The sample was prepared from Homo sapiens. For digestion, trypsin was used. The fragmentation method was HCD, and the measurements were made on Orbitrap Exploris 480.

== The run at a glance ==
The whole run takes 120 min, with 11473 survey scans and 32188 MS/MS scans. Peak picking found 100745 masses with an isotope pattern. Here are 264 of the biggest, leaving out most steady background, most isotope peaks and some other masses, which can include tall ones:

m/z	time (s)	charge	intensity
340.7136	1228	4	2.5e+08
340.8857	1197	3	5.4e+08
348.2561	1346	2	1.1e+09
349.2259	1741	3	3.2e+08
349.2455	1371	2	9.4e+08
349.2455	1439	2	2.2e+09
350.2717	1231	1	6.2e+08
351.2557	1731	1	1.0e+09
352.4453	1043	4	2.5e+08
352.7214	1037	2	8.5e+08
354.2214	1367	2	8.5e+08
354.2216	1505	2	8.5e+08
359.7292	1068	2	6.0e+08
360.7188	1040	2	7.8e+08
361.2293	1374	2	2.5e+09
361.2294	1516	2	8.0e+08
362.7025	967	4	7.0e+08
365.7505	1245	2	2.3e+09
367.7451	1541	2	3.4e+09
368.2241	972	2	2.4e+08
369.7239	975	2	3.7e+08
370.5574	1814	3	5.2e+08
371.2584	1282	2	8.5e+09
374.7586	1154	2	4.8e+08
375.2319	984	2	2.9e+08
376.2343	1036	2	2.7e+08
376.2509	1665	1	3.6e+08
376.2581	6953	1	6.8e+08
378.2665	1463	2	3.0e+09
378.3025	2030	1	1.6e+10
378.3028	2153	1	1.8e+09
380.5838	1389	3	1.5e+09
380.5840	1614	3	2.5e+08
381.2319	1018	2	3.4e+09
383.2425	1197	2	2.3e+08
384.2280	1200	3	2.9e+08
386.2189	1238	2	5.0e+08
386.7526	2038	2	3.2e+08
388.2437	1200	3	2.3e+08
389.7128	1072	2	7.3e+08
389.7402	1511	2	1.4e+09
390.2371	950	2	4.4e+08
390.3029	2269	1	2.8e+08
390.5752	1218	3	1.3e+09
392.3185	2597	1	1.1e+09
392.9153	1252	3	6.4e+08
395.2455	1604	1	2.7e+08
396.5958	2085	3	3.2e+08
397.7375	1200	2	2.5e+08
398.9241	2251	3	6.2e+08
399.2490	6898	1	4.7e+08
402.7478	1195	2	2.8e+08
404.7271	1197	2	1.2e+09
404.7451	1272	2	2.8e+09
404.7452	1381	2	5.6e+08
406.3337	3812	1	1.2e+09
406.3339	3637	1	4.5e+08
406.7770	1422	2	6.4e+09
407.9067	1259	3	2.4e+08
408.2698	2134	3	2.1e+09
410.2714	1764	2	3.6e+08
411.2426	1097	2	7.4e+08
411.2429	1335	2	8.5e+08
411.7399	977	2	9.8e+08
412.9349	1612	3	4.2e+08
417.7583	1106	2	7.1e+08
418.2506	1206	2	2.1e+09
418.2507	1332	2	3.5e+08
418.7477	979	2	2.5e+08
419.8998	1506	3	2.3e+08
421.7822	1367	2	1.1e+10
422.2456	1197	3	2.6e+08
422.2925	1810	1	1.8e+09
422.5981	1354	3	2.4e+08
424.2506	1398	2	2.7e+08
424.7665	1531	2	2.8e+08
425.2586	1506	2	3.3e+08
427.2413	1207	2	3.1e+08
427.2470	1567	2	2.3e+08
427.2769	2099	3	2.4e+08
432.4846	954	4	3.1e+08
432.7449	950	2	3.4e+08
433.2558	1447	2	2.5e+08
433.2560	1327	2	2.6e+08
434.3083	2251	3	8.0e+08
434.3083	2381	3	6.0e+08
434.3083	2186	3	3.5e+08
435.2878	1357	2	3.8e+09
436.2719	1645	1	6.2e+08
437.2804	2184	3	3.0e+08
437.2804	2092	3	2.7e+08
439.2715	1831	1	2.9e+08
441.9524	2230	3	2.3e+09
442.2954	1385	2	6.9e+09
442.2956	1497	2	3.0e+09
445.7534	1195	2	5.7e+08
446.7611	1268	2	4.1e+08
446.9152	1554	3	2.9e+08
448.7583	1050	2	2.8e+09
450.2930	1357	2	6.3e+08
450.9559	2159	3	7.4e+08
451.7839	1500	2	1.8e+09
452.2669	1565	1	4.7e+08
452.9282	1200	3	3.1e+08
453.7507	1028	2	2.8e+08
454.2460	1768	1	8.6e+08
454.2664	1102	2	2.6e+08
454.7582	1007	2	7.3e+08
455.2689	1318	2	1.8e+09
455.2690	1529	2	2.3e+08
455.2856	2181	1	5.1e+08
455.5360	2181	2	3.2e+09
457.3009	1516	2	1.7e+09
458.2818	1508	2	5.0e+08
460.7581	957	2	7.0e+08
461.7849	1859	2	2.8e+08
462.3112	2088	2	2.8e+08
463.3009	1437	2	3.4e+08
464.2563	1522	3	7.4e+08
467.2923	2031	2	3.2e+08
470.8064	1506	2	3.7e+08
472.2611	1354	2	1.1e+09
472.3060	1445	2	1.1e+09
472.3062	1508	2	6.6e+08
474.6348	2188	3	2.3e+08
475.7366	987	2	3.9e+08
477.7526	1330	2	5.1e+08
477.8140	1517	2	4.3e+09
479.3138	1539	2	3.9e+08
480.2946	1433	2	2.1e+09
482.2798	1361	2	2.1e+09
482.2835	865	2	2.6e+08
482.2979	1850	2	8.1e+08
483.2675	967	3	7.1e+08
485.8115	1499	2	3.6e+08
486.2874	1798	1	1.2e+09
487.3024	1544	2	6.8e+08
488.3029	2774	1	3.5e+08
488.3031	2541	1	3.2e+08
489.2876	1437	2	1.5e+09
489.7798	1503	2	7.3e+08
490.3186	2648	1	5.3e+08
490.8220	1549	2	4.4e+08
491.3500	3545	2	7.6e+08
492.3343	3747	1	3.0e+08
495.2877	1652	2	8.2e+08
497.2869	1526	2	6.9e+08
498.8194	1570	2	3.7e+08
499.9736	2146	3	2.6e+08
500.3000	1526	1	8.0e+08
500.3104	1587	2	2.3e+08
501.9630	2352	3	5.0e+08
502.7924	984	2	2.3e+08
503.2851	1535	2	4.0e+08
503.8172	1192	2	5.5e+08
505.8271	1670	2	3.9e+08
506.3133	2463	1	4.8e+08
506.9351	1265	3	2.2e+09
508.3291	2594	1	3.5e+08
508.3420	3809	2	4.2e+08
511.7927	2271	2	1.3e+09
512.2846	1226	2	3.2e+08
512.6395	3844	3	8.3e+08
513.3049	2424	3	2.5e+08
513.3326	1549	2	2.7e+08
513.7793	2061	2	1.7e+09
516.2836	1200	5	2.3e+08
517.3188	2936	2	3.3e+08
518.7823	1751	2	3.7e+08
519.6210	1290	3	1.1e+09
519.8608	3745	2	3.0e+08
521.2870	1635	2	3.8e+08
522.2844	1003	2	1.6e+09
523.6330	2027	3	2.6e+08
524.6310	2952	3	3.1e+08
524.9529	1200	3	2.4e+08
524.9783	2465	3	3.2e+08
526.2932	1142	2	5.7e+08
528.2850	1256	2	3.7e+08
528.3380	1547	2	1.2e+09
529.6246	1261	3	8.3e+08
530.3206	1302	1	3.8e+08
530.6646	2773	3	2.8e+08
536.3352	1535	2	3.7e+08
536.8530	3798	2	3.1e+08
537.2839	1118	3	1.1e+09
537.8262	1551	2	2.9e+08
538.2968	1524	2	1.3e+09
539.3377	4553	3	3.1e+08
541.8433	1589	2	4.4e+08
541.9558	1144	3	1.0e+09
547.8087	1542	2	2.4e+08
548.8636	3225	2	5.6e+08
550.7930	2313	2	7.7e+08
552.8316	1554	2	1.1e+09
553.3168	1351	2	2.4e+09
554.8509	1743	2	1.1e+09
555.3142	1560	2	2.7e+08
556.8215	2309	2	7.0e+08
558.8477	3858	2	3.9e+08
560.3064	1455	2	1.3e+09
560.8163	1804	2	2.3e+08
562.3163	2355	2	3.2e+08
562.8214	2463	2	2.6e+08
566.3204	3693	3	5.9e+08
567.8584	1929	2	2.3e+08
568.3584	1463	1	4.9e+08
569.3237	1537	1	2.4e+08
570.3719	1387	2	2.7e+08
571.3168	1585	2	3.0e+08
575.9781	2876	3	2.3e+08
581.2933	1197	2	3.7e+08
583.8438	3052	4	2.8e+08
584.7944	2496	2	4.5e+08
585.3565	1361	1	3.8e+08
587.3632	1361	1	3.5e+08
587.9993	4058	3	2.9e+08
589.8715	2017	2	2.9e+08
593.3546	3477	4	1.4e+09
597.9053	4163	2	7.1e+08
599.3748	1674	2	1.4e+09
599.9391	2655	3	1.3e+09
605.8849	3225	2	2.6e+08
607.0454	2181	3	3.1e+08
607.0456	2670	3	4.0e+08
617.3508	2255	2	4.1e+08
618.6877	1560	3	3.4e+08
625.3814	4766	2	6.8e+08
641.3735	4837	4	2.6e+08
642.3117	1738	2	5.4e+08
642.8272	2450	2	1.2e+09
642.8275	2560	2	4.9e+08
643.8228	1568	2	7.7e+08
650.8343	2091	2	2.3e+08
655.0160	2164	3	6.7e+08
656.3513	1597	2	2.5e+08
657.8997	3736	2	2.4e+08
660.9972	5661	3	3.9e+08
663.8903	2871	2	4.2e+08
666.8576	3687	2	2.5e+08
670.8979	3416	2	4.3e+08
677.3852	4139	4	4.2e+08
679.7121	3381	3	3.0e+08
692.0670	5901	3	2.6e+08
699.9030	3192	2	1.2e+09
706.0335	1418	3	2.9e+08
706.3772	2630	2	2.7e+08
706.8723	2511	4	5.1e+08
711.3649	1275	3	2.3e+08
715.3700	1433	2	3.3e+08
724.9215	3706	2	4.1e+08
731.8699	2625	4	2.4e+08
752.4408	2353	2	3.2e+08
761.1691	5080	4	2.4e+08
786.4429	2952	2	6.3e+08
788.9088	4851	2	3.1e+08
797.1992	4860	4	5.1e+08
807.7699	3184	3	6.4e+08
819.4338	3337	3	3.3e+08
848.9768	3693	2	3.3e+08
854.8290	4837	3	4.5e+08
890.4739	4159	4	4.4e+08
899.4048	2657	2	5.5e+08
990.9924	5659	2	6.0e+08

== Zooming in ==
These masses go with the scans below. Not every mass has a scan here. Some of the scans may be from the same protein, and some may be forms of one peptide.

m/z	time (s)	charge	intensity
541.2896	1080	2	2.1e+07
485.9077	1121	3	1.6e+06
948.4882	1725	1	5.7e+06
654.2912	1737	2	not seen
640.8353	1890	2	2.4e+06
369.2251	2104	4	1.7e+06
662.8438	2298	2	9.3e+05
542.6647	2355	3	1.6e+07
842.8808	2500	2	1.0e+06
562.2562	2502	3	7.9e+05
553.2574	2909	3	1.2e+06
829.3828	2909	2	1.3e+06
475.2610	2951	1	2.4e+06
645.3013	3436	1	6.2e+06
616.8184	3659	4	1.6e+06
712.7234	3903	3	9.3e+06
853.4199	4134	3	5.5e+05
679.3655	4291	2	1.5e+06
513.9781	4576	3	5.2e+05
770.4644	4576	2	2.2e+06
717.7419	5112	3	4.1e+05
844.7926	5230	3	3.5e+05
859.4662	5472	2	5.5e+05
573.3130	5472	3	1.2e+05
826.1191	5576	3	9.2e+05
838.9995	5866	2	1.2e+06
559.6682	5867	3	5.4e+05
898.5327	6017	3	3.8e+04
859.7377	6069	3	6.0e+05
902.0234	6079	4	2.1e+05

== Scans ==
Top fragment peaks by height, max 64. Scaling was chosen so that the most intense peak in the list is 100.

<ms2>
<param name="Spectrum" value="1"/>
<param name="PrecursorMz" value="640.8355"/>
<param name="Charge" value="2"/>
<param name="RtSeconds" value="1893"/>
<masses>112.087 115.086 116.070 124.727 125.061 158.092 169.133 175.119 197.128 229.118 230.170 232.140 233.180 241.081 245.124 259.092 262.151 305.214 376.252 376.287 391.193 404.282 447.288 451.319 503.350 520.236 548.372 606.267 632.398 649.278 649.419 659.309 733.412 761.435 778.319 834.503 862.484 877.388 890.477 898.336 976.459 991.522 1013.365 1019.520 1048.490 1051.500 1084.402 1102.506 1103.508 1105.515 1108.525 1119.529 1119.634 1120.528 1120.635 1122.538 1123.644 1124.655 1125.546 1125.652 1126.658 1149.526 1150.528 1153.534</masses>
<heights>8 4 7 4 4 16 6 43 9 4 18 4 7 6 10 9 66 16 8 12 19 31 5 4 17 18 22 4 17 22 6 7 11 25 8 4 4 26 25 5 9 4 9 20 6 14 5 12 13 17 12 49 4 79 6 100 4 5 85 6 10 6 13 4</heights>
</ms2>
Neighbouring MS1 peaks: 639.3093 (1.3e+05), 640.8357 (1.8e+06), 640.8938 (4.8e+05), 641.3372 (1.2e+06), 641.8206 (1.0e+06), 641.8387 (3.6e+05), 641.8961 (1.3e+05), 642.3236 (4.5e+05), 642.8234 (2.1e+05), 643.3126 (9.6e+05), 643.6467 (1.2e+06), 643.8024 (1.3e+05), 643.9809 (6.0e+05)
Possible identities:
* [+304.2071]-VVEEQ[+0.9840]ESR (confident)
Matched peaks: 262.151 = y2; 175.119 = y1; 404.282 = b1; 877.388 = y7; 890.477 = b5; 761.435 = b4; 649.278 = y5; 1019.520 = b6; 391.193 = y3; 520.236 = y4; 503.350 = b2; 632.398 = b3; 158.092 = y1-NH3; 305.214 = cleaved tag; 376.287 = a1; 245.124 = y2-NH3; 778.319 = y6; 112.087 = imm. R-NH3; 862.484 = a5; 991.522 = a6

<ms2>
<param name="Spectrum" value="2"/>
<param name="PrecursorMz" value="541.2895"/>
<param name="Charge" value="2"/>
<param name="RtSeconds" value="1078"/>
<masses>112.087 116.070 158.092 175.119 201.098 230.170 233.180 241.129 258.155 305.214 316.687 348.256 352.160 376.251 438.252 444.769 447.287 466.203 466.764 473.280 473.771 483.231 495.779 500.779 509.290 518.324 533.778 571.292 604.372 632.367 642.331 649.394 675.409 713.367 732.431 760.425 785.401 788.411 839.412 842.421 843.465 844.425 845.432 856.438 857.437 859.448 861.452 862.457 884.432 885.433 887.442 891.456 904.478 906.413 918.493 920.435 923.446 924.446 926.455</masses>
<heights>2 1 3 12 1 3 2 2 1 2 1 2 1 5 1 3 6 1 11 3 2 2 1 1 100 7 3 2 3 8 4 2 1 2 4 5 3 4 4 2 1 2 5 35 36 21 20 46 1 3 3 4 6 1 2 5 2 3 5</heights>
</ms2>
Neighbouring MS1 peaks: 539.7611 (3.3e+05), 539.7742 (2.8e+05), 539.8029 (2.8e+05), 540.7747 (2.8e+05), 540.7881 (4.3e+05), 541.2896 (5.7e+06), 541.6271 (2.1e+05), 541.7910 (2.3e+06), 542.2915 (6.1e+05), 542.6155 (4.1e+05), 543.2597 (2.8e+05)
Possible identities:
* [+304.2071]-AAANQM[+15.9949]R (fairly confident)
Matched peaks: 509.290 = prec-CH4SO++; 175.119 = y1; 632.367 = b4; 518.324 = b3; 447.287 = b2; 760.425 = b5; 376.251 = b1; 642.331 = y6-CH4SO; 732.431 = a5; 158.092 = y1-NH3; 604.372 = a4; 112.087 = imm. R-NH3; 348.256 = a1; 305.214 = cleaved tag; 571.292 = y5-CH4SO; 258.155 = y2-CH4SO; 843.465 = b6-CH4SO

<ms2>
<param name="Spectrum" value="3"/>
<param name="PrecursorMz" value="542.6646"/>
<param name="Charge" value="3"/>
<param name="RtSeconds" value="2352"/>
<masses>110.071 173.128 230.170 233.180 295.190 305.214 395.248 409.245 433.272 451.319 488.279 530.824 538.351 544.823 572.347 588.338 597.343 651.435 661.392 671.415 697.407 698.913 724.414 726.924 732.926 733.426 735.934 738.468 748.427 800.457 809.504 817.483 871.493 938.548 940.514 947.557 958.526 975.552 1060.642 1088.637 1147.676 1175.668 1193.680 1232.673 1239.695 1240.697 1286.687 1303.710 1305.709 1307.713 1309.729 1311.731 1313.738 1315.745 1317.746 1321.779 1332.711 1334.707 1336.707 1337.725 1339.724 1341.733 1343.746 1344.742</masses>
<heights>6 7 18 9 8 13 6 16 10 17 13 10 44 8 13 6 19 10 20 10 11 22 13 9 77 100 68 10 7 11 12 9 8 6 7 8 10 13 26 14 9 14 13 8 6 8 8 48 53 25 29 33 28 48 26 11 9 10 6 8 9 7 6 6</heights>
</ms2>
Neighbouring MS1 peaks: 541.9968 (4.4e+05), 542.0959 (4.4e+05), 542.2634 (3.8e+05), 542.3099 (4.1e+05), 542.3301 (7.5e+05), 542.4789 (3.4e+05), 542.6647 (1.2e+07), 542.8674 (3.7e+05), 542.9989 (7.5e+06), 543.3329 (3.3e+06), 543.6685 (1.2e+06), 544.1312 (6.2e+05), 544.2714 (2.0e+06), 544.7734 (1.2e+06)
Possible identities:
* [+304.2071]-QRVEASISK[+304.2071] (confident)
Matched peaks: 538.351 = y2; 1060.642 = a7; 451.319 = y1; 409.245 = b4++; 1088.637 = b7; 1175.668 = b8; 305.214 = cleaved tag; 975.552 = b6; 572.347 = b2-NH3; 488.279 = b6++; 809.504 = y5; 800.457 = b4-NH3; 651.435 = y3; 433.272 = b1; 738.468 = y4; 671.415 = b3-NH3; 958.526 = b6-NH3; 817.483 = b4; 1147.676 = a8; 544.823 = b7++; 871.493 = b5-NH3; 295.190 = b2++; 947.557 = a6; 588.338 = b8++; 938.548 = y6

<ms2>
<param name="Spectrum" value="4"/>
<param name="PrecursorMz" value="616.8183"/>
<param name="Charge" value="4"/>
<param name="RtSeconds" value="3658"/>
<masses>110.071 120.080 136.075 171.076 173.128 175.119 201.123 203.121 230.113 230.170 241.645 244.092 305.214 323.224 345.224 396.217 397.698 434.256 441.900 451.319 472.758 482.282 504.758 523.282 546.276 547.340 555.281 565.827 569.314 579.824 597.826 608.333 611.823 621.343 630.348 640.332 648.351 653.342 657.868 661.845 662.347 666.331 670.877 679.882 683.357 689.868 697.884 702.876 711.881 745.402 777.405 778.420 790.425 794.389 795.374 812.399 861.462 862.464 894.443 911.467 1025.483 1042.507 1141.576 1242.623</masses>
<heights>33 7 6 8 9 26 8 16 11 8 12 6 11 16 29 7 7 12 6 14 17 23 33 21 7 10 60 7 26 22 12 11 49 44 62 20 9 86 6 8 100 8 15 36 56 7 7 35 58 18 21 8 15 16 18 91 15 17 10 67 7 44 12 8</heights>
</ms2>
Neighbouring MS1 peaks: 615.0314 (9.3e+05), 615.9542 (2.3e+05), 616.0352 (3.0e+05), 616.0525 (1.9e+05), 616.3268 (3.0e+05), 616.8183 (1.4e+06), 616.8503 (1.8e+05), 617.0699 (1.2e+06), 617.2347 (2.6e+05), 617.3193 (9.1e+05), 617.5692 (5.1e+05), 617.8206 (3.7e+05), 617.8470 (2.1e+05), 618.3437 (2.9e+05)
Possible identities:
* [+304.2071]-M[+15.9949]RPSTDTITVMVENSHGLR (confident)
Matched peaks: 662.347 = b9++; 812.399 = y7; 653.342 = b9-H2O++; 911.467 = y8; 555.281 = b7++; 711.881 = b10++; 683.357 = y6; 611.823 = b8++; 1042.507 = y9; 702.876 = b10-H2O++; 110.071 = imm. H; 504.758 = b6++; 345.224 = y3; 175.119 = y1; 569.314 = y5; 482.282 = y4; 777.405 = b11++; 795.374 = y7-NH3; 794.389 = y7-H2O; 1141.576 = y10; 241.645 = y4++; 305.214 = cleaved tag; 894.443 = y8-NH3; 173.128 = int(TV-CO); 1242.623 = y11; 666.331 = y6-NH3; 201.123 = int(TV); 546.276 = b7-H2O++; 1025.483 = y9-NH3; 397.698 = y7-H2O++; 244.092 = int(EN)

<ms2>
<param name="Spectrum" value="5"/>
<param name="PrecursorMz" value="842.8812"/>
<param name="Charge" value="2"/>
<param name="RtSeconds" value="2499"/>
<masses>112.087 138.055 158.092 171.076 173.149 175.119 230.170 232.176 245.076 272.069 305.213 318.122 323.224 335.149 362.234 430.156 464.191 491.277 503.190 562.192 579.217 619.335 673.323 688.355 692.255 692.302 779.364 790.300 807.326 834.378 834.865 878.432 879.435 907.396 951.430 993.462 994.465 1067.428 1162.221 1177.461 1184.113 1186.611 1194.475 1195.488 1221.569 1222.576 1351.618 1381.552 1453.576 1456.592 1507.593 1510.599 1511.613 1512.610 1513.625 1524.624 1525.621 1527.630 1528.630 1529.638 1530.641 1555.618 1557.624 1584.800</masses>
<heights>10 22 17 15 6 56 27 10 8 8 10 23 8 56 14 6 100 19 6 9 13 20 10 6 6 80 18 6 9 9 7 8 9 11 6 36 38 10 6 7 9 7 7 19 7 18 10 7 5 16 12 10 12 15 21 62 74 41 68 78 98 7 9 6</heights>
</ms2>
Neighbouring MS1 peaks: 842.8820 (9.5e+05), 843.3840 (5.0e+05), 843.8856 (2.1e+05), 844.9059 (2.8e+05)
Possible identities:
* [+304.2071]-GEQC[+57.0215]VDIDEC[+57.0215]R (confident)
Matched peaks: 464.191 = y3; 692.302 = y5; 335.149 = y2; 175.119 = y1; 994.465 = b6 M+1; 993.462 = b6; 318.122 = y2-NH3; 619.335 = b3; 491.277 = b2; 779.364 = b4; 158.092 = y1-NH3; 362.234 = b1; 579.217 = y4; 305.213 = cleaved tag; 112.087 = imm. R-NH3; 807.326 = y6; 879.435 = b5 M+1; 562.192 = y4-NH3; 878.432 = b5; 1177.461 = y9-NH3; 1221.569 = b8; 1194.475 = y9; 503.190 = int(QC[+57.0215]VD); 790.300 = y6-NH3

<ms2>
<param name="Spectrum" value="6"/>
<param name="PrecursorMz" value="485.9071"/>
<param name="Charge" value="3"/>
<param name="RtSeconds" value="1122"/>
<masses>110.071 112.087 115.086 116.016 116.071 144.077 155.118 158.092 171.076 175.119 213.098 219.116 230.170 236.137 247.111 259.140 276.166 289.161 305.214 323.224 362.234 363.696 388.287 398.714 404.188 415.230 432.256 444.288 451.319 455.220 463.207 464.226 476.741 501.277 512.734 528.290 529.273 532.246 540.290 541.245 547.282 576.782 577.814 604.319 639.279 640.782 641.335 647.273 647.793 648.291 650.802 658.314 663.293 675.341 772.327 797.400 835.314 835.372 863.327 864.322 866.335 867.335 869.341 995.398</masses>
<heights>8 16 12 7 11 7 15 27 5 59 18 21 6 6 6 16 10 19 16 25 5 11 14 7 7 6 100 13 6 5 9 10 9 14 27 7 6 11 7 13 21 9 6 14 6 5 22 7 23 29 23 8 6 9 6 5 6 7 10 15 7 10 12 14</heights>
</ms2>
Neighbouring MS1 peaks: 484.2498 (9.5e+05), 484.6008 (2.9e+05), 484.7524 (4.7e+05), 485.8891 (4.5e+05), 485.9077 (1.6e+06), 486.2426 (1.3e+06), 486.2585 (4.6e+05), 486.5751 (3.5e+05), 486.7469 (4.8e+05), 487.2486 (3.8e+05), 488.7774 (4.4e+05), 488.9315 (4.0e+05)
Possible identities:
* [+304.2071]-RC[+57.0215]C[+57.0215]QDGVTR (confident)
Matched peaks: 432.256 = y4; 175.119 = y1; 512.734 = b5++; 158.092 = y1-NH3; 547.282 = y5; 305.214 = cleaved tag; 112.087 = imm. R-NH3; 259.140 = y2-NH3; 604.319 = b2-NH3; 995.398 = y8; 541.245 = b6++; 276.166 = y2; 675.341 = y6; 658.314 = y6-NH3; 835.372 = y7; 415.230 = y4-NH3; 529.273 = y5-H2O; 455.220 = b4++

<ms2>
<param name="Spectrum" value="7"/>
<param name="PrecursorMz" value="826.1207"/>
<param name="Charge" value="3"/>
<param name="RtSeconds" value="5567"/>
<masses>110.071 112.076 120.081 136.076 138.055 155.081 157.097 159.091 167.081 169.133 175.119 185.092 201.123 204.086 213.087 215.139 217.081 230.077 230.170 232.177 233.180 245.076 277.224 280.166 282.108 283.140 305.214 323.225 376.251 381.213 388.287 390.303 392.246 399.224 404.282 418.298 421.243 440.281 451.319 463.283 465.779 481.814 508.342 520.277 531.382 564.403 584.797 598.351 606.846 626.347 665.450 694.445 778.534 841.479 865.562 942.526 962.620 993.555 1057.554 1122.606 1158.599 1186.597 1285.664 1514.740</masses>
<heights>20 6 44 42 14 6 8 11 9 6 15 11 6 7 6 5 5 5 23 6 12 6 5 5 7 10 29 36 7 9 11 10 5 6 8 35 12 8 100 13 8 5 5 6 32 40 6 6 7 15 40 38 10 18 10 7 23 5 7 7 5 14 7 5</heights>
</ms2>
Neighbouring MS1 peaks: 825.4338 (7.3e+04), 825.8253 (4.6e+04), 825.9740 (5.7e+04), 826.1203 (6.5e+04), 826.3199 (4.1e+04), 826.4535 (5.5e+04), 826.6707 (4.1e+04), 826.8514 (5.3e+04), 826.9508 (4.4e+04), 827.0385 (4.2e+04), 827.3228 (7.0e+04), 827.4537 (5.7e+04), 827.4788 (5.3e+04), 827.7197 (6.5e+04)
Possible identities:
* [+304.2071]-ILYM[+15.9949]TDEVNDPSLTIK[+304.2071] (confident)
Matched peaks: 451.319 = y1; 136.076 = imm. Y; 665.450 = y3; 564.403 = y2; 694.445 = b3; 418.298 = b1; 531.382 = b2; 305.214 = cleaved tag; 962.620 = y6; 841.479 = b4; 1186.597 = b7; 185.092 = int(PS); 865.562 = y5; 778.534 = y4; 390.303 = a1; 167.081 = int(PS-H2O); 157.097 = int(PS-CO); 1122.606 = b7-CH4SO; 942.526 = b5; 1285.664 = b8; 1057.554 = b6; 245.076 = int(DE); 213.087 = int(DP); 399.224 = int(PSLT); 201.123 = int(SL); 230.077 = int(ND); 215.139 = int(LT); 1514.740 = b10; 993.555 = b6-CH4SO; 1158.599 = a7; 481.814 = y6++; 217.081 = int(TD)

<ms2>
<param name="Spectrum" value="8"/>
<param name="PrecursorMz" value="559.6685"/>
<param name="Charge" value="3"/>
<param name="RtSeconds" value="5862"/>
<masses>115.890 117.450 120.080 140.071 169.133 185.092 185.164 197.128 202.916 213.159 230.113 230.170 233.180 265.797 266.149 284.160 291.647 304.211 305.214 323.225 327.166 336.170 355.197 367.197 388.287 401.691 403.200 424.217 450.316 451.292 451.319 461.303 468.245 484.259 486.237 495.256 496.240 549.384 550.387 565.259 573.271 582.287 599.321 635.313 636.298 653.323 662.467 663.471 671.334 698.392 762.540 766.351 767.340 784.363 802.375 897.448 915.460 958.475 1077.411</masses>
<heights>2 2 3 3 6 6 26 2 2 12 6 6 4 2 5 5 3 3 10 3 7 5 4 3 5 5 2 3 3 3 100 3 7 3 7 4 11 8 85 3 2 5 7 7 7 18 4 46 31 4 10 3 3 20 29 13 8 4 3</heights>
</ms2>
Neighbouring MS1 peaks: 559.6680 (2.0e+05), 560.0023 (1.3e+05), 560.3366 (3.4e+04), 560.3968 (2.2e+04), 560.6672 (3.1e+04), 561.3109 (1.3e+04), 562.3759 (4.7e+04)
Possible identities:
* QTSPVSAMLVLVK[+304.2071] (confident)
Matched peaks: 451.319 = y1; 550.387 = y2; 663.471 = y3; 671.334 = b7; 802.375 = b8; 185.164 = int(LV-CO); 784.363 = b8-H2O; 653.323 = b7-H2O; 897.448 = b9-H2O; 213.159 = int(LV); 496.240 = b5-NH3; 305.214 = cleaved tag; 762.540 = y4; 915.460 = b9; 486.237 = int(PVSAM); 599.321 = int(PVSAML); 169.133 = int(PV-CO); 230.113 = b2; 185.092 = int(SP); 582.287 = b6-H2O; 284.160 = int(SPV); 266.149 = int(SPV-H2O); 495.256 = b5-H2O; 355.197 = int(PVSA); 403.200 = int(SAML); 197.128 = int(PV)

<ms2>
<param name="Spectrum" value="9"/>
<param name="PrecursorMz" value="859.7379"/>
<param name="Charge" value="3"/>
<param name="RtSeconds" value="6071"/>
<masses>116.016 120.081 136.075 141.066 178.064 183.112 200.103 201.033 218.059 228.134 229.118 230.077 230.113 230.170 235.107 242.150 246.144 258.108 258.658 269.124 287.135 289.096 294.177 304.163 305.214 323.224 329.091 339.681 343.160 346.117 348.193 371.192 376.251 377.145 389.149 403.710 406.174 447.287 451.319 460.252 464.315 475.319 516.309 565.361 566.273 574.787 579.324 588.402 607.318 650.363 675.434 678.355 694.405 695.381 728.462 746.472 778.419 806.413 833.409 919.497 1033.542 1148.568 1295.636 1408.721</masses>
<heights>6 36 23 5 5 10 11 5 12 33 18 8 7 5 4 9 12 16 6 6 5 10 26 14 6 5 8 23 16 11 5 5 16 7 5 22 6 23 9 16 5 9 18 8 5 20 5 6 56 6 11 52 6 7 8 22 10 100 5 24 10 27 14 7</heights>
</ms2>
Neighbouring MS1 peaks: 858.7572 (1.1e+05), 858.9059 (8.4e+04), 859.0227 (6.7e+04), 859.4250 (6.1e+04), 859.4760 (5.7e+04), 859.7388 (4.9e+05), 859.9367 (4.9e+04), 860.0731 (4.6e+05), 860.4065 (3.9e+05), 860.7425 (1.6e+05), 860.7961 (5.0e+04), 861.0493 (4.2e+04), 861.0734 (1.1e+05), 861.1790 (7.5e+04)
Possible identities:
* [+304.2071]-AAC[+57.0215]AQLNDFLQEYGTQGC[+57.0215]QV (confident)
Matched peaks: 806.413 = b5; 607.318 = b3; 678.355 = b4; 120.081 = imm. F; 228.134 = y2-H2O; 1148.568 = b8; 919.497 = b6; 136.075 = imm. Y; 447.287 = b2; 229.118 = y2-NH3; 343.160 = int(LND); 258.108 = int(QE); 376.251 = b1; 1295.636 = b9; 218.059 = int(GC[+57.0215]); 246.144 = y2; 200.103 = int(AQ); 346.117 = int(QGC[+57.0215]); 778.419 = a5; 289.096 = int(C[+57.0215]Q); 1033.542 = b7; 242.150 = int(QL); 230.077 = int(ND); 1408.721 = b10; 230.113 = int(TQ); 377.145 = int(NDF); 406.174 = y3; 305.214 = cleaved tag; 650.363 = a4; 269.124 = int(GTQ-H2O); 389.149 = y3-NH3; 579.324 = a3; 371.192 = int(LQE); 287.135 = int(GTQ)

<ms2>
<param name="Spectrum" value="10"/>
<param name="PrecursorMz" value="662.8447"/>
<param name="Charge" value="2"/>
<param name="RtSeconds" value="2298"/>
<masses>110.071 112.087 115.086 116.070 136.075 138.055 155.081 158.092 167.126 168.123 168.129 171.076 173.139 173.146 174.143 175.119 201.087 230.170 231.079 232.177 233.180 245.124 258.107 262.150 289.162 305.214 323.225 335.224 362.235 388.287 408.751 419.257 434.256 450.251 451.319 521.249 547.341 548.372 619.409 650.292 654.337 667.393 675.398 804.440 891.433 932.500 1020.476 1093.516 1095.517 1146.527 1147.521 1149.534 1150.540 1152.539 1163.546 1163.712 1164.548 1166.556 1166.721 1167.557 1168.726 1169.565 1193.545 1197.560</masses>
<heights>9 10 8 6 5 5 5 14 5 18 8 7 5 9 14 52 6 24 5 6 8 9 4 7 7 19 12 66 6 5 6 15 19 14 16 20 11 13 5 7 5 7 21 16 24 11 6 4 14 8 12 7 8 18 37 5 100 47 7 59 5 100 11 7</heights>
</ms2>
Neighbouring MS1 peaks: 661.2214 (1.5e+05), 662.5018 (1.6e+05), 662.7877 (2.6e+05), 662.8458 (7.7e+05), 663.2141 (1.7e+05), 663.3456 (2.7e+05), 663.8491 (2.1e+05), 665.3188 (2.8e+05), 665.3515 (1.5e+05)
Possible identities:
* [+304.2071]-ELQEQMSR (confident)
Matched peaks: 175.119 = y1; 891.433 = y7; 675.398 = b3; 521.249 = y4; 305.214 = cleaved tag; 434.256 = b1; 804.440 = b4; 158.092 = y1-NH3; 932.500 = b5; 547.341 = b2; 112.087 = imm. R-NH3; 245.124 = y2-NH3; 650.292 = y5; 262.150 = y2; 654.337 = prec-NH3++

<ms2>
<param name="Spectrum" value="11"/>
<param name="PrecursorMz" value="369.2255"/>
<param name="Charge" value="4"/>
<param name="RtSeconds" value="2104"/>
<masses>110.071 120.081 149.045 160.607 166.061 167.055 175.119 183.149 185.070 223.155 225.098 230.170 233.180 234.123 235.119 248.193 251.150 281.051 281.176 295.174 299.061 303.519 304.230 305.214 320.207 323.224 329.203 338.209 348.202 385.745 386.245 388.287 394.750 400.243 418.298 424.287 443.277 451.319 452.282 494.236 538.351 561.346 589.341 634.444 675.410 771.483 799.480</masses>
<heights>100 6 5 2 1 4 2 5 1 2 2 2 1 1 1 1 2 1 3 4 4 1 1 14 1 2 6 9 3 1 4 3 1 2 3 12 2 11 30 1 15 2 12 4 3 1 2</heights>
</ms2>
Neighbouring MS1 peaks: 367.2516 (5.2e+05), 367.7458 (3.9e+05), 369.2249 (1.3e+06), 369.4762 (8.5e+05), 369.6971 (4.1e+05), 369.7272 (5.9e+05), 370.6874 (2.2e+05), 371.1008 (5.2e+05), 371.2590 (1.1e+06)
Possible identities:
* [+304.2071]-FHPLHSK[+304.2071] (confident)
Matched peaks: 110.071 = imm. H; 452.282 = b1; 538.351 = y2; 305.214 = cleaved tag; 424.287 = a1; 589.341 = b2; 451.319 = y1; 338.209 = y3++; 120.081 = imm. F; 329.203 = y3-H2O++; 295.174 = b2++; 675.410 = y3; 348.202 = int(HPL); 251.150 = int(LH); 443.277 = y5++; 799.480 = b4; 225.098 = int(HS); 561.346 = a2; 223.155 = int(LH-CO); 400.243 = b4++; 385.745 = y4-H2O++; 394.750 = y4++; 771.483 = a4; 235.119 = int(HP)

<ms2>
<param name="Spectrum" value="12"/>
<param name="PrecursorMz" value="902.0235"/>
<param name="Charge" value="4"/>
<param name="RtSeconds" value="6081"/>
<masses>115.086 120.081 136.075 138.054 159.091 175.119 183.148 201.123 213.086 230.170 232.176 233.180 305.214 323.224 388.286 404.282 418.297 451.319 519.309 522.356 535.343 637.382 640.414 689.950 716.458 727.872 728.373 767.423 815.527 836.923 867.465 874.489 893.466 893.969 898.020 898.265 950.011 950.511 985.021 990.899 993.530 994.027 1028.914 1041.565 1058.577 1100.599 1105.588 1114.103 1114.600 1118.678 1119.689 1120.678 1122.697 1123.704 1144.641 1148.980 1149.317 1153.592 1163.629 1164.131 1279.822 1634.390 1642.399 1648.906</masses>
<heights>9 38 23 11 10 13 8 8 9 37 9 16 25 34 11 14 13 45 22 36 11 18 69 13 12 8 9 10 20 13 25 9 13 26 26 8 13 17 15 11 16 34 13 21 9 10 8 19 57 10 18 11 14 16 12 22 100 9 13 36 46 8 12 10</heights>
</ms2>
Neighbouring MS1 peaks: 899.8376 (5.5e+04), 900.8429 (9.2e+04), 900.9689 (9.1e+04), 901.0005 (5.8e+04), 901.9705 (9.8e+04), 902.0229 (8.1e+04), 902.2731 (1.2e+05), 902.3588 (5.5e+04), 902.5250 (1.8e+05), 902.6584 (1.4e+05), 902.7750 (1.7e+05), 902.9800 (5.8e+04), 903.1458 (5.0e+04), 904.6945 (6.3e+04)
Possible identities:
* [+304.2071]-VDFTLSSERDFALLSLQVPLK[+304.2071]DAK[+304.2071] (confident)
Matched peaks: 640.414 = y6++; 1279.822 = y6; 451.319 = y1; 120.081 = imm. F; 522.356 = y2; 994.027 = b15++ M+1; 893.969 = b13++ M+1; 305.214 = cleaved tag; 519.309 = b2; 1041.565 = b16-NH3++; 1114.103 = b17++; 637.382 = y3; 950.511 = b14++ M+1; 993.530 = b15++; 985.021 = b15-NH3++; 404.282 = b1; 689.950 = y7++; 836.923 = b12++; 950.011 = b14++; 1163.629 = b18++; 893.466 = b13++; 535.343 = y4++; 767.423 = b4; 728.373 = b10++ M+1; 1105.588 = b17-NH3++; 727.872 = b10++

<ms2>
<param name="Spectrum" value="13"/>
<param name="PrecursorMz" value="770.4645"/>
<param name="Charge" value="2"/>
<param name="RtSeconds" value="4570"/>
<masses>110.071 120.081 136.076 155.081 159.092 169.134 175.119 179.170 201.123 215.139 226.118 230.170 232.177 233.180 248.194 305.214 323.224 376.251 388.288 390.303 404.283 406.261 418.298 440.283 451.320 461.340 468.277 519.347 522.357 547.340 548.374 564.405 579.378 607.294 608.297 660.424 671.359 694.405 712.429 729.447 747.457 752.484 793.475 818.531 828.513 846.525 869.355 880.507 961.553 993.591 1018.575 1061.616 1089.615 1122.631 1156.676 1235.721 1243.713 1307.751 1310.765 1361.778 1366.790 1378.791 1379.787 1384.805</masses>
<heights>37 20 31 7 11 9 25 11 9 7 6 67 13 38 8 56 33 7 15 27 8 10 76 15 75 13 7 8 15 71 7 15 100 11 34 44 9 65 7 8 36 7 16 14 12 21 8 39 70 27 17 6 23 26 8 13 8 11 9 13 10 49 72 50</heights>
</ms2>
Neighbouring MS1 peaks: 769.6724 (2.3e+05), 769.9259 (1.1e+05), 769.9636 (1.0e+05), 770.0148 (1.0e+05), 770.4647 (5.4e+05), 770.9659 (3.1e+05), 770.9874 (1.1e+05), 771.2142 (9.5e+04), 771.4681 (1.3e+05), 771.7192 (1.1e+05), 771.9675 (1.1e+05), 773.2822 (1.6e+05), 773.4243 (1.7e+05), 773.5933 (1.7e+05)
Possible identities:
* [+304.2071]-LELSVDGAK[+304.2071] (confident)
Matched peaks: 579.378 = y3; 418.298 = b1; 451.320 = y1; 547.340 = b2; 961.553 = b6; 694.405 = y4; 305.214 = cleaved tag; 660.424 = b3; 880.507 = y6; 747.457 = b4; 993.591 = y7; 390.303 = a1; 1122.631 = y8; 1089.615 = b8; 846.525 = b5; 1018.575 = b7; 793.475 = y5; 522.357 = y2; 818.531 = a5; 828.513 = b5-H2O; 201.123 = int(LS); 729.447 = b4-H2O; 519.347 = a2; 1061.616 = a8

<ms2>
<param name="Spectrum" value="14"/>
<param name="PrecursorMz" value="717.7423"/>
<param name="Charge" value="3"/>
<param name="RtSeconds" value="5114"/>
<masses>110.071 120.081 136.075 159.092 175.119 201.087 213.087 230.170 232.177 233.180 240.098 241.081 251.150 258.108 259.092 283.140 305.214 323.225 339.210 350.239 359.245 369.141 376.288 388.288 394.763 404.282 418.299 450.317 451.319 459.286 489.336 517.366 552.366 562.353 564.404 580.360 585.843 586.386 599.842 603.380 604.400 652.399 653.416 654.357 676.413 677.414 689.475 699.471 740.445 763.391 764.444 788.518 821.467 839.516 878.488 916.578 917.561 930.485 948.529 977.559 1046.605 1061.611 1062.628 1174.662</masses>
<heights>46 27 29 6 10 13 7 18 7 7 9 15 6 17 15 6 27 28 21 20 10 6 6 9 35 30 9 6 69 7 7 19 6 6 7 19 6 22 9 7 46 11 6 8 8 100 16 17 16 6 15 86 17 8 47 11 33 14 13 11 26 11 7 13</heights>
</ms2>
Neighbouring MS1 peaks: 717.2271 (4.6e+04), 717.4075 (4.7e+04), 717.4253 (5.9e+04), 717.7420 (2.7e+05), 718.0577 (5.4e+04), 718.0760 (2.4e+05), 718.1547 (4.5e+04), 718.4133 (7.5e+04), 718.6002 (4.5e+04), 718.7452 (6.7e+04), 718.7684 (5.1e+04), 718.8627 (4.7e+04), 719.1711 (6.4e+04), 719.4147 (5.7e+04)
Possible identities:
* [+304.2071]-VLSLAQ[+0.9840]EQVGGSPEK[+304.2071] (confident)
Matched peaks: 677.414 = y3; 788.518 = b5; 451.319 = y1; 878.488 = y6; 604.400 = b3; 917.561 = b6; 404.282 = b1; 305.214 = cleaved tag; 1046.605 = b7; 586.386 = b3-H2O; 339.210 = y3++; 517.366 = b2; 580.360 = y2; 258.108 = int(EQ); 821.467 = y5; 699.471 = b4-H2O; 259.092 = int(Q[+0.9840]E); 764.444 = y4; 241.081 = int(Q[+0.9840]E-H2O); 201.087 = int(AQ[+0.9840]); 1174.662 = b8; 977.559 = y7; 240.098 = int(EQ-H2O); 562.353 = y2-H2O; 376.288 = a1

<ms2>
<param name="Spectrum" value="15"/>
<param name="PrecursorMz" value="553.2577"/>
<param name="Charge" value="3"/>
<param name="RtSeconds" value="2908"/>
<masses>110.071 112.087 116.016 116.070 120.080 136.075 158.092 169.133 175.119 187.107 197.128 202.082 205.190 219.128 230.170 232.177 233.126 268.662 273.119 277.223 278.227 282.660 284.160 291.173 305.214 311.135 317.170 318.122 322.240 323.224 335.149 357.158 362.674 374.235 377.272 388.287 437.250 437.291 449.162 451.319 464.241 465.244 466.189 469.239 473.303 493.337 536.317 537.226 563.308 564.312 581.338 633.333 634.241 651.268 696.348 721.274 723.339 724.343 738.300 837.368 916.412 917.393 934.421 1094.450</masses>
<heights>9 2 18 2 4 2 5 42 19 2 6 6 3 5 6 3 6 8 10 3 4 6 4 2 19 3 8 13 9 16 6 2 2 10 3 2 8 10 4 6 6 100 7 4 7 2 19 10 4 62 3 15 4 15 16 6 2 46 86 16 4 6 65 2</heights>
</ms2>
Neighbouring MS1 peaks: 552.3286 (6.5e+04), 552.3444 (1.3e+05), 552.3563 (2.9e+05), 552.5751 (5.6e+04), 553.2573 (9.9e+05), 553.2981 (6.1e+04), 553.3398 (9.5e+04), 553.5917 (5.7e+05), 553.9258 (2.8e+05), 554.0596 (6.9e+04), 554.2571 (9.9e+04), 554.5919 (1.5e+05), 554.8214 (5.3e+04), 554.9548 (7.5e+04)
Possible identities:
* [+304.2071]-C[+57.0215]VC[+57.0215]PVSNAMC[+57.0215]R (confident)
Matched peaks: 465.244 = b1; 738.300 = y6; 934.421 = y8; 564.312 = b2; 724.343 = b3; 169.133 = int(PV-CO); 305.214 = cleaved tag; 175.119 = y1; 536.317 = a2; 837.368 = y7; 696.348 = a3; 651.268 = y5; 318.122 = y2-NH3; 537.226 = y4; 273.119 = int(SNA); 437.250 = a1; 466.189 = y3; 335.149 = y2; 917.393 = y8-NH3; 721.274 = y6-NH3; 197.128 = int(PV); 202.082 = int(SN); 158.092 = y1-NH3; 469.239 = int(PVSNA); 916.412 = y8-H2O; 284.160 = int(PVS); 634.241 = y5-NH3; 449.162 = y3-NH3; 357.158 = int(VC[+57.0215]P); 112.087 = imm. R-NH3; 1094.450 = y9; 187.107 = int(VS)

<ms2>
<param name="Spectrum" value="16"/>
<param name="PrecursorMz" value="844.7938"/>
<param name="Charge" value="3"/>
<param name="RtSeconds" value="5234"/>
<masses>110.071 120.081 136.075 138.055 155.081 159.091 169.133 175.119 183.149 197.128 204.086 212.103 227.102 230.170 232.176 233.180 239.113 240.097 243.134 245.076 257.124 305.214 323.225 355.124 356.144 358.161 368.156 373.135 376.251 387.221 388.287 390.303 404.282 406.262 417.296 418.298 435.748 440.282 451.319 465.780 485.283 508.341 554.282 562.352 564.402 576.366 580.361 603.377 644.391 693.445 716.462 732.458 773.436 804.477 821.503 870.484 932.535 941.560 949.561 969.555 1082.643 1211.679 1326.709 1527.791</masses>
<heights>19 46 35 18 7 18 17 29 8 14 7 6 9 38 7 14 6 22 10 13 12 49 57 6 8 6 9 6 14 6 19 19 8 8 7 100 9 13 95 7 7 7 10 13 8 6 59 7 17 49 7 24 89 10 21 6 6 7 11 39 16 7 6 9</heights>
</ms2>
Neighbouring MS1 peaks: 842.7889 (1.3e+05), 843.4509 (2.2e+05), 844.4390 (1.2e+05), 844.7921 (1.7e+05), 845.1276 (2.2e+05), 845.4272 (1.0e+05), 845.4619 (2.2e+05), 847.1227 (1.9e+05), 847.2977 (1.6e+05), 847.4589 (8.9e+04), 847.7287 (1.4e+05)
Possible identities:
* [+304.2071]-LPEEPVLEDEQQQLEK[+304.2071] (confident)
Matched peaks: 418.298 = b1; 451.319 = y1; 773.436 = b4; 580.361 = y2; 305.214 = cleaved tag; 693.445 = y3; 969.555 = b6; 821.503 = y4; 390.303 = a1; 644.391 = b3; 169.133 = int(PV-CO); 1082.643 = b7; 197.128 = int(PV); 245.076 = int(ED); 562.352 = y2-H2O; 257.124 = int(QQ); 949.561 = y5; 554.282 = int(PVLED); 243.134 = int(LE); 804.477 = y4-NH3; 227.102 = int(PE); 356.144 = int(PEE); 1211.679 = b8; 941.560 = a6; 373.135 = int(DEQ); 358.161 = int(LED); 1326.709 = b9; 932.535 = y5-NH3; 870.484 = b5; 355.124 = int(DEQ-H2O)

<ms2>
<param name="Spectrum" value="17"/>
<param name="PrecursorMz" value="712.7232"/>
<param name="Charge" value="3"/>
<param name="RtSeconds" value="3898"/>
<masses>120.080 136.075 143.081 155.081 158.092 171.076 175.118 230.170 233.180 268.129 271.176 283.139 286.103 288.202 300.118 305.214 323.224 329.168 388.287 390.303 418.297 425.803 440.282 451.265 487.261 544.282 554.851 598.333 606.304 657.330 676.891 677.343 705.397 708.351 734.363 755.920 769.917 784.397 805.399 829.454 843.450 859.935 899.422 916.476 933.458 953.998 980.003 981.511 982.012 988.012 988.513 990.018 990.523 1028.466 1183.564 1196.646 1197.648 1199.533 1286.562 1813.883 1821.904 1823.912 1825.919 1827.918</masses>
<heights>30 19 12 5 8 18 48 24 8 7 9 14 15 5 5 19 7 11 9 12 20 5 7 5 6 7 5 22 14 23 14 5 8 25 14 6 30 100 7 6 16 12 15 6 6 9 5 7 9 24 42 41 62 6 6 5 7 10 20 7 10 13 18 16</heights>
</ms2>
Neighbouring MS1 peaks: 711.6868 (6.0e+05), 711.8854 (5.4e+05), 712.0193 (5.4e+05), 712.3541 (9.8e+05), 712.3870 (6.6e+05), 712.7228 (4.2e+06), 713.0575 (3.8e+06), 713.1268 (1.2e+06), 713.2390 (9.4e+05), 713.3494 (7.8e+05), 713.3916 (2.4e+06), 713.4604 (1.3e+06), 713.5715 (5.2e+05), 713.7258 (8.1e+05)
Possible identities:
* [+304.2071]-IK[+304.2071]SGNEN[+0.9840]GEFYLR (confident)
Matched peaks: 784.397 = y6; 175.118 = y1; 120.080 = imm. F; 769.917 = b9++; 598.333 = y4; 418.297 = b1; 1286.562 = y11; 305.214 = cleaved tag; 136.075 = imm. Y; 843.450 = b10++; 899.422 = y7; 676.891 = b7++; 859.935 = y12++; 390.303 = a1; 1199.533 = y10; 271.176 = y2-NH3; 158.092 = y1-NH3; 705.397 = b8++; 916.476 = b11-NH3++; 1028.466 = y8; 425.803 = b2++; 554.851 = b5++; 288.202 = y2; 451.265 = y3

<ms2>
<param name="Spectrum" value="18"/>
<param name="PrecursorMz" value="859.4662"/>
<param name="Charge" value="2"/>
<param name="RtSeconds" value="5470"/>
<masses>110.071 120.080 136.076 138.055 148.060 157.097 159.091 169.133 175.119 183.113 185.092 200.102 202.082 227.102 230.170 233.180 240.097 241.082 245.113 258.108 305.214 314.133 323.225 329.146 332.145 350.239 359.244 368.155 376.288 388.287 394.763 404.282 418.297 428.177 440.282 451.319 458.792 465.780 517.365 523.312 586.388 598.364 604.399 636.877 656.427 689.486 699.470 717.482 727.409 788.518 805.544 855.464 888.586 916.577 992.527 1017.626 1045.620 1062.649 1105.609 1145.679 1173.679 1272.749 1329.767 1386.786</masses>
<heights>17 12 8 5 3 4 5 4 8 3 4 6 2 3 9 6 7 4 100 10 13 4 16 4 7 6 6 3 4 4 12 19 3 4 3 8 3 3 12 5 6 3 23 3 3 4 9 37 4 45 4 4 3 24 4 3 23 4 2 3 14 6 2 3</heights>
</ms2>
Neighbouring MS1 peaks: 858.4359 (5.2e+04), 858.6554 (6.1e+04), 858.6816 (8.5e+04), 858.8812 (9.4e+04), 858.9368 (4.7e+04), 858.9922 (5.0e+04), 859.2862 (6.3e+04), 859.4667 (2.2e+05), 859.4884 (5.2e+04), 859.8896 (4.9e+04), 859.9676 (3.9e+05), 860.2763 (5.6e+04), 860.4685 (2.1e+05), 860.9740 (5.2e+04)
Relative to scan 14, this peptide measures about 433.29 Da lighter. The peaks in common include that scan's b1, b2, b3 and b5.
Possible identities:
* [+304.2071]-VLSLAQEQVGGSPE (confident)
Matched peaks: 245.113 = y2; 788.518 = b5; 717.482 = b4; 916.577 = b6; 604.399 = b3; 1045.620 = b7; 404.282 = b1; 1173.679 = b8; 305.214 = cleaved tag; 517.365 = b2; 258.108 = int(QE); 699.470 = b4-H2O; 240.097 = int(QE-H2O); 332.145 = y3; 1272.749 = b9; 586.388 = b3-H2O; 200.102 = int(AQ); 157.097 = int(VG); 314.133 = y3-H2O; 185.092 = int(SP); 376.288 = a1; 329.146 = int(AQE); 689.486 = a4; 428.177 = y5-H2O; 1386.786 = b11; 148.060 = y1; 1017.626 = a7; 1145.679 = a8; 888.586 = a6; 227.102 = y2-H2O; 1329.767 = b10; 202.082 = int(GGS)

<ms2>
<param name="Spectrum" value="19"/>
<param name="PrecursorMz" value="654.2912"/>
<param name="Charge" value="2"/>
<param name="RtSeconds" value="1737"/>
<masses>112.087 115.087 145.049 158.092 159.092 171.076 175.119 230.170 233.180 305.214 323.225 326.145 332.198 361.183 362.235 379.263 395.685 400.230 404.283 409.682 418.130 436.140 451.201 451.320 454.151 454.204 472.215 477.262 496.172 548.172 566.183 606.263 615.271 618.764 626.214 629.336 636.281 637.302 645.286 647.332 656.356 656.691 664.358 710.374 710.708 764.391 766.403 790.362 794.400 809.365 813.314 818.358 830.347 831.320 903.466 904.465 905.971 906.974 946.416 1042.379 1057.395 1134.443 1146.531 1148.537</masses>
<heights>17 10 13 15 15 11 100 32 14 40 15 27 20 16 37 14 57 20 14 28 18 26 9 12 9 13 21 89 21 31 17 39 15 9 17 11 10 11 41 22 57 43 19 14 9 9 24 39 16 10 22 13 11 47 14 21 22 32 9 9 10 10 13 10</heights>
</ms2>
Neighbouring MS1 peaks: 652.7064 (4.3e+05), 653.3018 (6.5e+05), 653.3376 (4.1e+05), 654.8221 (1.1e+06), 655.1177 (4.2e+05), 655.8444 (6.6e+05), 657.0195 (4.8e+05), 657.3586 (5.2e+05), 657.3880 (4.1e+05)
Possible identities: no confident match

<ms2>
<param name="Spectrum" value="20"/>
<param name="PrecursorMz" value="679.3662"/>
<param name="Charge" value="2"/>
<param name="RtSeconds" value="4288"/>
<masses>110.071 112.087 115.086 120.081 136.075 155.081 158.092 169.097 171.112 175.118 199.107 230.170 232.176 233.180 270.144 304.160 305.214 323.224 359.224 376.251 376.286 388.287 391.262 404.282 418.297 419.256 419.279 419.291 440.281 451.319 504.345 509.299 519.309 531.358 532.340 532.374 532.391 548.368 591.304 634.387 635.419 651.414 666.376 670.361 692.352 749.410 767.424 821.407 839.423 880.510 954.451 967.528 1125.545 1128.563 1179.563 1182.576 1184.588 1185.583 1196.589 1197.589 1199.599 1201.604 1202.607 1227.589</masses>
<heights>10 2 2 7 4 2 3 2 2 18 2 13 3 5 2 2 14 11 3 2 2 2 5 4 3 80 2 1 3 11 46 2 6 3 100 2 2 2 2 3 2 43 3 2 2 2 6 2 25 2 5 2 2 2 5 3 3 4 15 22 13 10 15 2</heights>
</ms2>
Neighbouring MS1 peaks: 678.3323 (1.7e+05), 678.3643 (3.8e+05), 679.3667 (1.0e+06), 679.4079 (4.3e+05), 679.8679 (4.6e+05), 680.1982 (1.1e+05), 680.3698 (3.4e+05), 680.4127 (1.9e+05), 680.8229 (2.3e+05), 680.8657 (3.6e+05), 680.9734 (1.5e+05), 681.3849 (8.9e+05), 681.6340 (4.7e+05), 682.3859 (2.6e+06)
Compared with scan 12, the neutral mass is about 2247.35 Da lighter. Shared peaks include that scan's b1, b2 and b4.
Possible identities:
* [+304.2071]-VDFTLSSER (confident)
Matched peaks: 839.423 = y7; 175.118 = y1; 305.214 = cleaved tag; 120.081 = imm. F; 519.309 = b2; 767.424 = b4; 954.451 = y8; 404.282 = b1; 666.376 = b3; 158.092 = y1-NH3; 670.361 = prec-H2O++; 749.410 = b4-H2O; 880.510 = b5; 376.286 = a1; 112.087 = imm. R-NH3; 692.352 = y6; 304.160 = y2; 821.407 = y7-H2O; 591.304 = y5

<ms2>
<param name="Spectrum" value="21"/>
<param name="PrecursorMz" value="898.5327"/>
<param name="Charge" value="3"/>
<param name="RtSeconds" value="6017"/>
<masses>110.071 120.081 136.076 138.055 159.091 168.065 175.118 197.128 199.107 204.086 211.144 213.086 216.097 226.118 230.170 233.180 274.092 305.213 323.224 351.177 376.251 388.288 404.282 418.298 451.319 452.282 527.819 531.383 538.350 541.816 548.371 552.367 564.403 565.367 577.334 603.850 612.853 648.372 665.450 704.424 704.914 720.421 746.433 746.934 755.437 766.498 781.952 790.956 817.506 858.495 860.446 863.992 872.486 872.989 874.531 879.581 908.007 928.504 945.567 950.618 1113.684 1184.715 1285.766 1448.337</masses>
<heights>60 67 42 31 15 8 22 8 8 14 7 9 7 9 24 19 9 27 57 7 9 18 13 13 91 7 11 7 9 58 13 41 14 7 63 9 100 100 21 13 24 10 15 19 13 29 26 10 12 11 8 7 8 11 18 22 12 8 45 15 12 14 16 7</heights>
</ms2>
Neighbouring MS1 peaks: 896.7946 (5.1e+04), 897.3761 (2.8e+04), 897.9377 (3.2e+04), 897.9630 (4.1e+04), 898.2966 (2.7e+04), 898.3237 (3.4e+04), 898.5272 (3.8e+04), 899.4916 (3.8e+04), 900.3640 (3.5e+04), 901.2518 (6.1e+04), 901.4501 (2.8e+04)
Possible identities:
* [+304.2071]-ASAGLLGAHAAAITAYALTLTK[+304.2071] (confident)
Matched peaks: 612.853 = b11++; 648.372 = b12++; 451.319 = y1; 577.334 = b10++; 110.071 = imm. H; 541.816 = b9++; 945.567 = b8; 136.076 = imm. Y; 552.367 = y2; 766.498 = y4; 305.213 = cleaved tag; 781.952 = b15-H2O++; 704.914 = b13++; 879.581 = y5; 665.450 = y3; 746.934 = b14-H2O++ M+1; 874.531 = b7; 1285.766 = y9; 950.618 = y6; 746.433 = b14-H2O++; 1184.715 = y8; 755.437 = b14++; 704.424 = b5; 908.007 = b17++; 817.506 = b6; 1113.684 = y7; 872.989 = b16++ M+1; 790.956 = b15++; 603.850 = b11-H2O++; 376.251 = b1; 872.486 = b16++; 216.097 = int(SAG); 351.177 = int(AHAA)

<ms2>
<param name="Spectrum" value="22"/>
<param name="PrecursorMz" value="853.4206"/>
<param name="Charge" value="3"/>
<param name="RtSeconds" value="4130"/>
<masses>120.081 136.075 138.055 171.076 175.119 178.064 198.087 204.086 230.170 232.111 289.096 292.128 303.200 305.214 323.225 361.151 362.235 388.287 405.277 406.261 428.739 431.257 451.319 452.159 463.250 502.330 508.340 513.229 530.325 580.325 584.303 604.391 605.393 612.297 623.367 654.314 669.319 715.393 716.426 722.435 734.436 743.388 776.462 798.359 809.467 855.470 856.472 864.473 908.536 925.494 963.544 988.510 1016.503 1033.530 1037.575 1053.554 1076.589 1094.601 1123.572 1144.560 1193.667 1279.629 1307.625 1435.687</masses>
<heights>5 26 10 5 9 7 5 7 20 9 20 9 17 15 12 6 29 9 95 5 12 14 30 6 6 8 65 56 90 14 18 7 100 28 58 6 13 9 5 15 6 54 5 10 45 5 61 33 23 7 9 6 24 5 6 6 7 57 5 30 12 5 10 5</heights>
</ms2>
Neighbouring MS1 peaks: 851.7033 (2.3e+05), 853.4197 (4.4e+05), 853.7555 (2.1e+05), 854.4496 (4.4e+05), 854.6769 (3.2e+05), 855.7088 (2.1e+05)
Possible identities: no reliable match

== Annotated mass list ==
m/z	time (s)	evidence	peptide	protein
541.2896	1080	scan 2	[+304.2071]-AAANQM[+15.9949]R	C4A (or a close relative)
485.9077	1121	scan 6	[+304.2071]-RC[+57.0215]C[+57.0215]QDGVTR	C4A (or a close relative)
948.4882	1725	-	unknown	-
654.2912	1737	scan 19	unknown	-
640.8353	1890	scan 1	[+304.2071]-VVEEQ[+0.9840]ESR	C4A (or a close relative)
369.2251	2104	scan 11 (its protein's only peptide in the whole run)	[+304.2071]-FHPLHSK[+304.2071]	IGFBP3 (rests on one peptide)
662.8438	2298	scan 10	[+304.2071]-ELQEQMSR	BZW1
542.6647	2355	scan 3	[+304.2071]-QRVEASISK[+304.2071]	C4A (or a close relative)
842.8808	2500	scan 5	[+304.2071]-GEQC[+57.0215]VDIDEC[+57.0215]R	a variant or close relative of EFEMP1
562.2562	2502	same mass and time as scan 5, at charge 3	[+304.2071]-GEQC[+57.0215]VDIDEC[+57.0215]R	a variant or close relative of EFEMP1
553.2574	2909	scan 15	[+304.2071]-C[+57.0215]VC[+57.0215]PVSNAMC[+57.0215]R	EFEMP1
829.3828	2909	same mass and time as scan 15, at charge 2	[+304.2071]-C[+57.0215]VC[+57.0215]PVSNAMC[+57.0215]R	EFEMP1
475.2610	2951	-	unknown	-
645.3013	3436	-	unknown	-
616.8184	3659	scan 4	[+304.2071]-M[+15.9949]RPSTDTITVMVENSHGLR	C4A (or a close relative)
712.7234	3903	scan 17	[+304.2071]-IK[+304.2071]SGNEN[+0.9840]GEFYLR	EFEMP1
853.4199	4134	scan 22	unknown	-
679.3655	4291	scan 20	[+304.2071]-VDFTLSSER	C4A (or a close relative)
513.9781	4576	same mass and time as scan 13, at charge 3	[+304.2071]-LELSVDGAK[+304.2071]	C4A (or a close relative)
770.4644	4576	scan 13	[+304.2071]-LELSVDGAK[+304.2071]	C4A (or a close relative)
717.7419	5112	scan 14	[+304.2071]-VLSLAQ[+0.9840]EQVGGSPEK[+304.2071]	C4A (or a close relative)
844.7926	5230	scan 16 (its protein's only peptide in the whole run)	[+304.2071]-LPEEPVLEDEQQQLEK[+304.2071]	ITSN1 (rests on one peptide)
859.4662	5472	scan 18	[+304.2071]-VLSLAQEQVGGSPE	C4A (or a close relative)
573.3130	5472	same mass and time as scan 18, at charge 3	[+304.2071]-VLSLAQEQVGGSPE	C4A (or a close relative)
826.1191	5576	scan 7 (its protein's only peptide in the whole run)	[+304.2071]-ILYM[+15.9949]TDEVNDPSLTIK[+304.2071]	MT-CO2 (rests on one peptide)
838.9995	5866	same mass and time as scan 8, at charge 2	QTSPVSAMLVLVK[+304.2071]	EFEMP1
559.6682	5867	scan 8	QTSPVSAMLVLVK[+304.2071]	EFEMP1
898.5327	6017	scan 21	[+304.2071]-ASAGLLGAHAAAITAYALTLTK[+304.2071]	C4A (or a close relative)
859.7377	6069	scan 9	[+304.2071]-AAC[+57.0215]AQLNDFLQEYGTQGC[+57.0215]QV	C4A (or a close relative)
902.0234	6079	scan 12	[+304.2071]-VDFTLSSERDFALLSLQVPLK[+304.2071]DAK[+304.2071]	C4A (or a close relative)

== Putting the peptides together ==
- Scans 1, 2, 3, 4, 6, 9, 12, 13, 14, 18, 20 and 21: 12 peptides of Complement C4-A (C4A, P0C0L4). These scans cover residues 72-95, 167-185, 571-579, 701-709, 1085-1099, 1166-1174, 1183-1204, 1458-1465, 1659-1665 and 1725-1744 of its 1744 residues. Each could also come from a close relative.
- Scans 5, 8, 15 and 17: 4 peptides of EGF-containing fibulin-like extracellular matrix protein 1 (EFEMP1, Q12805) or of its close relatives.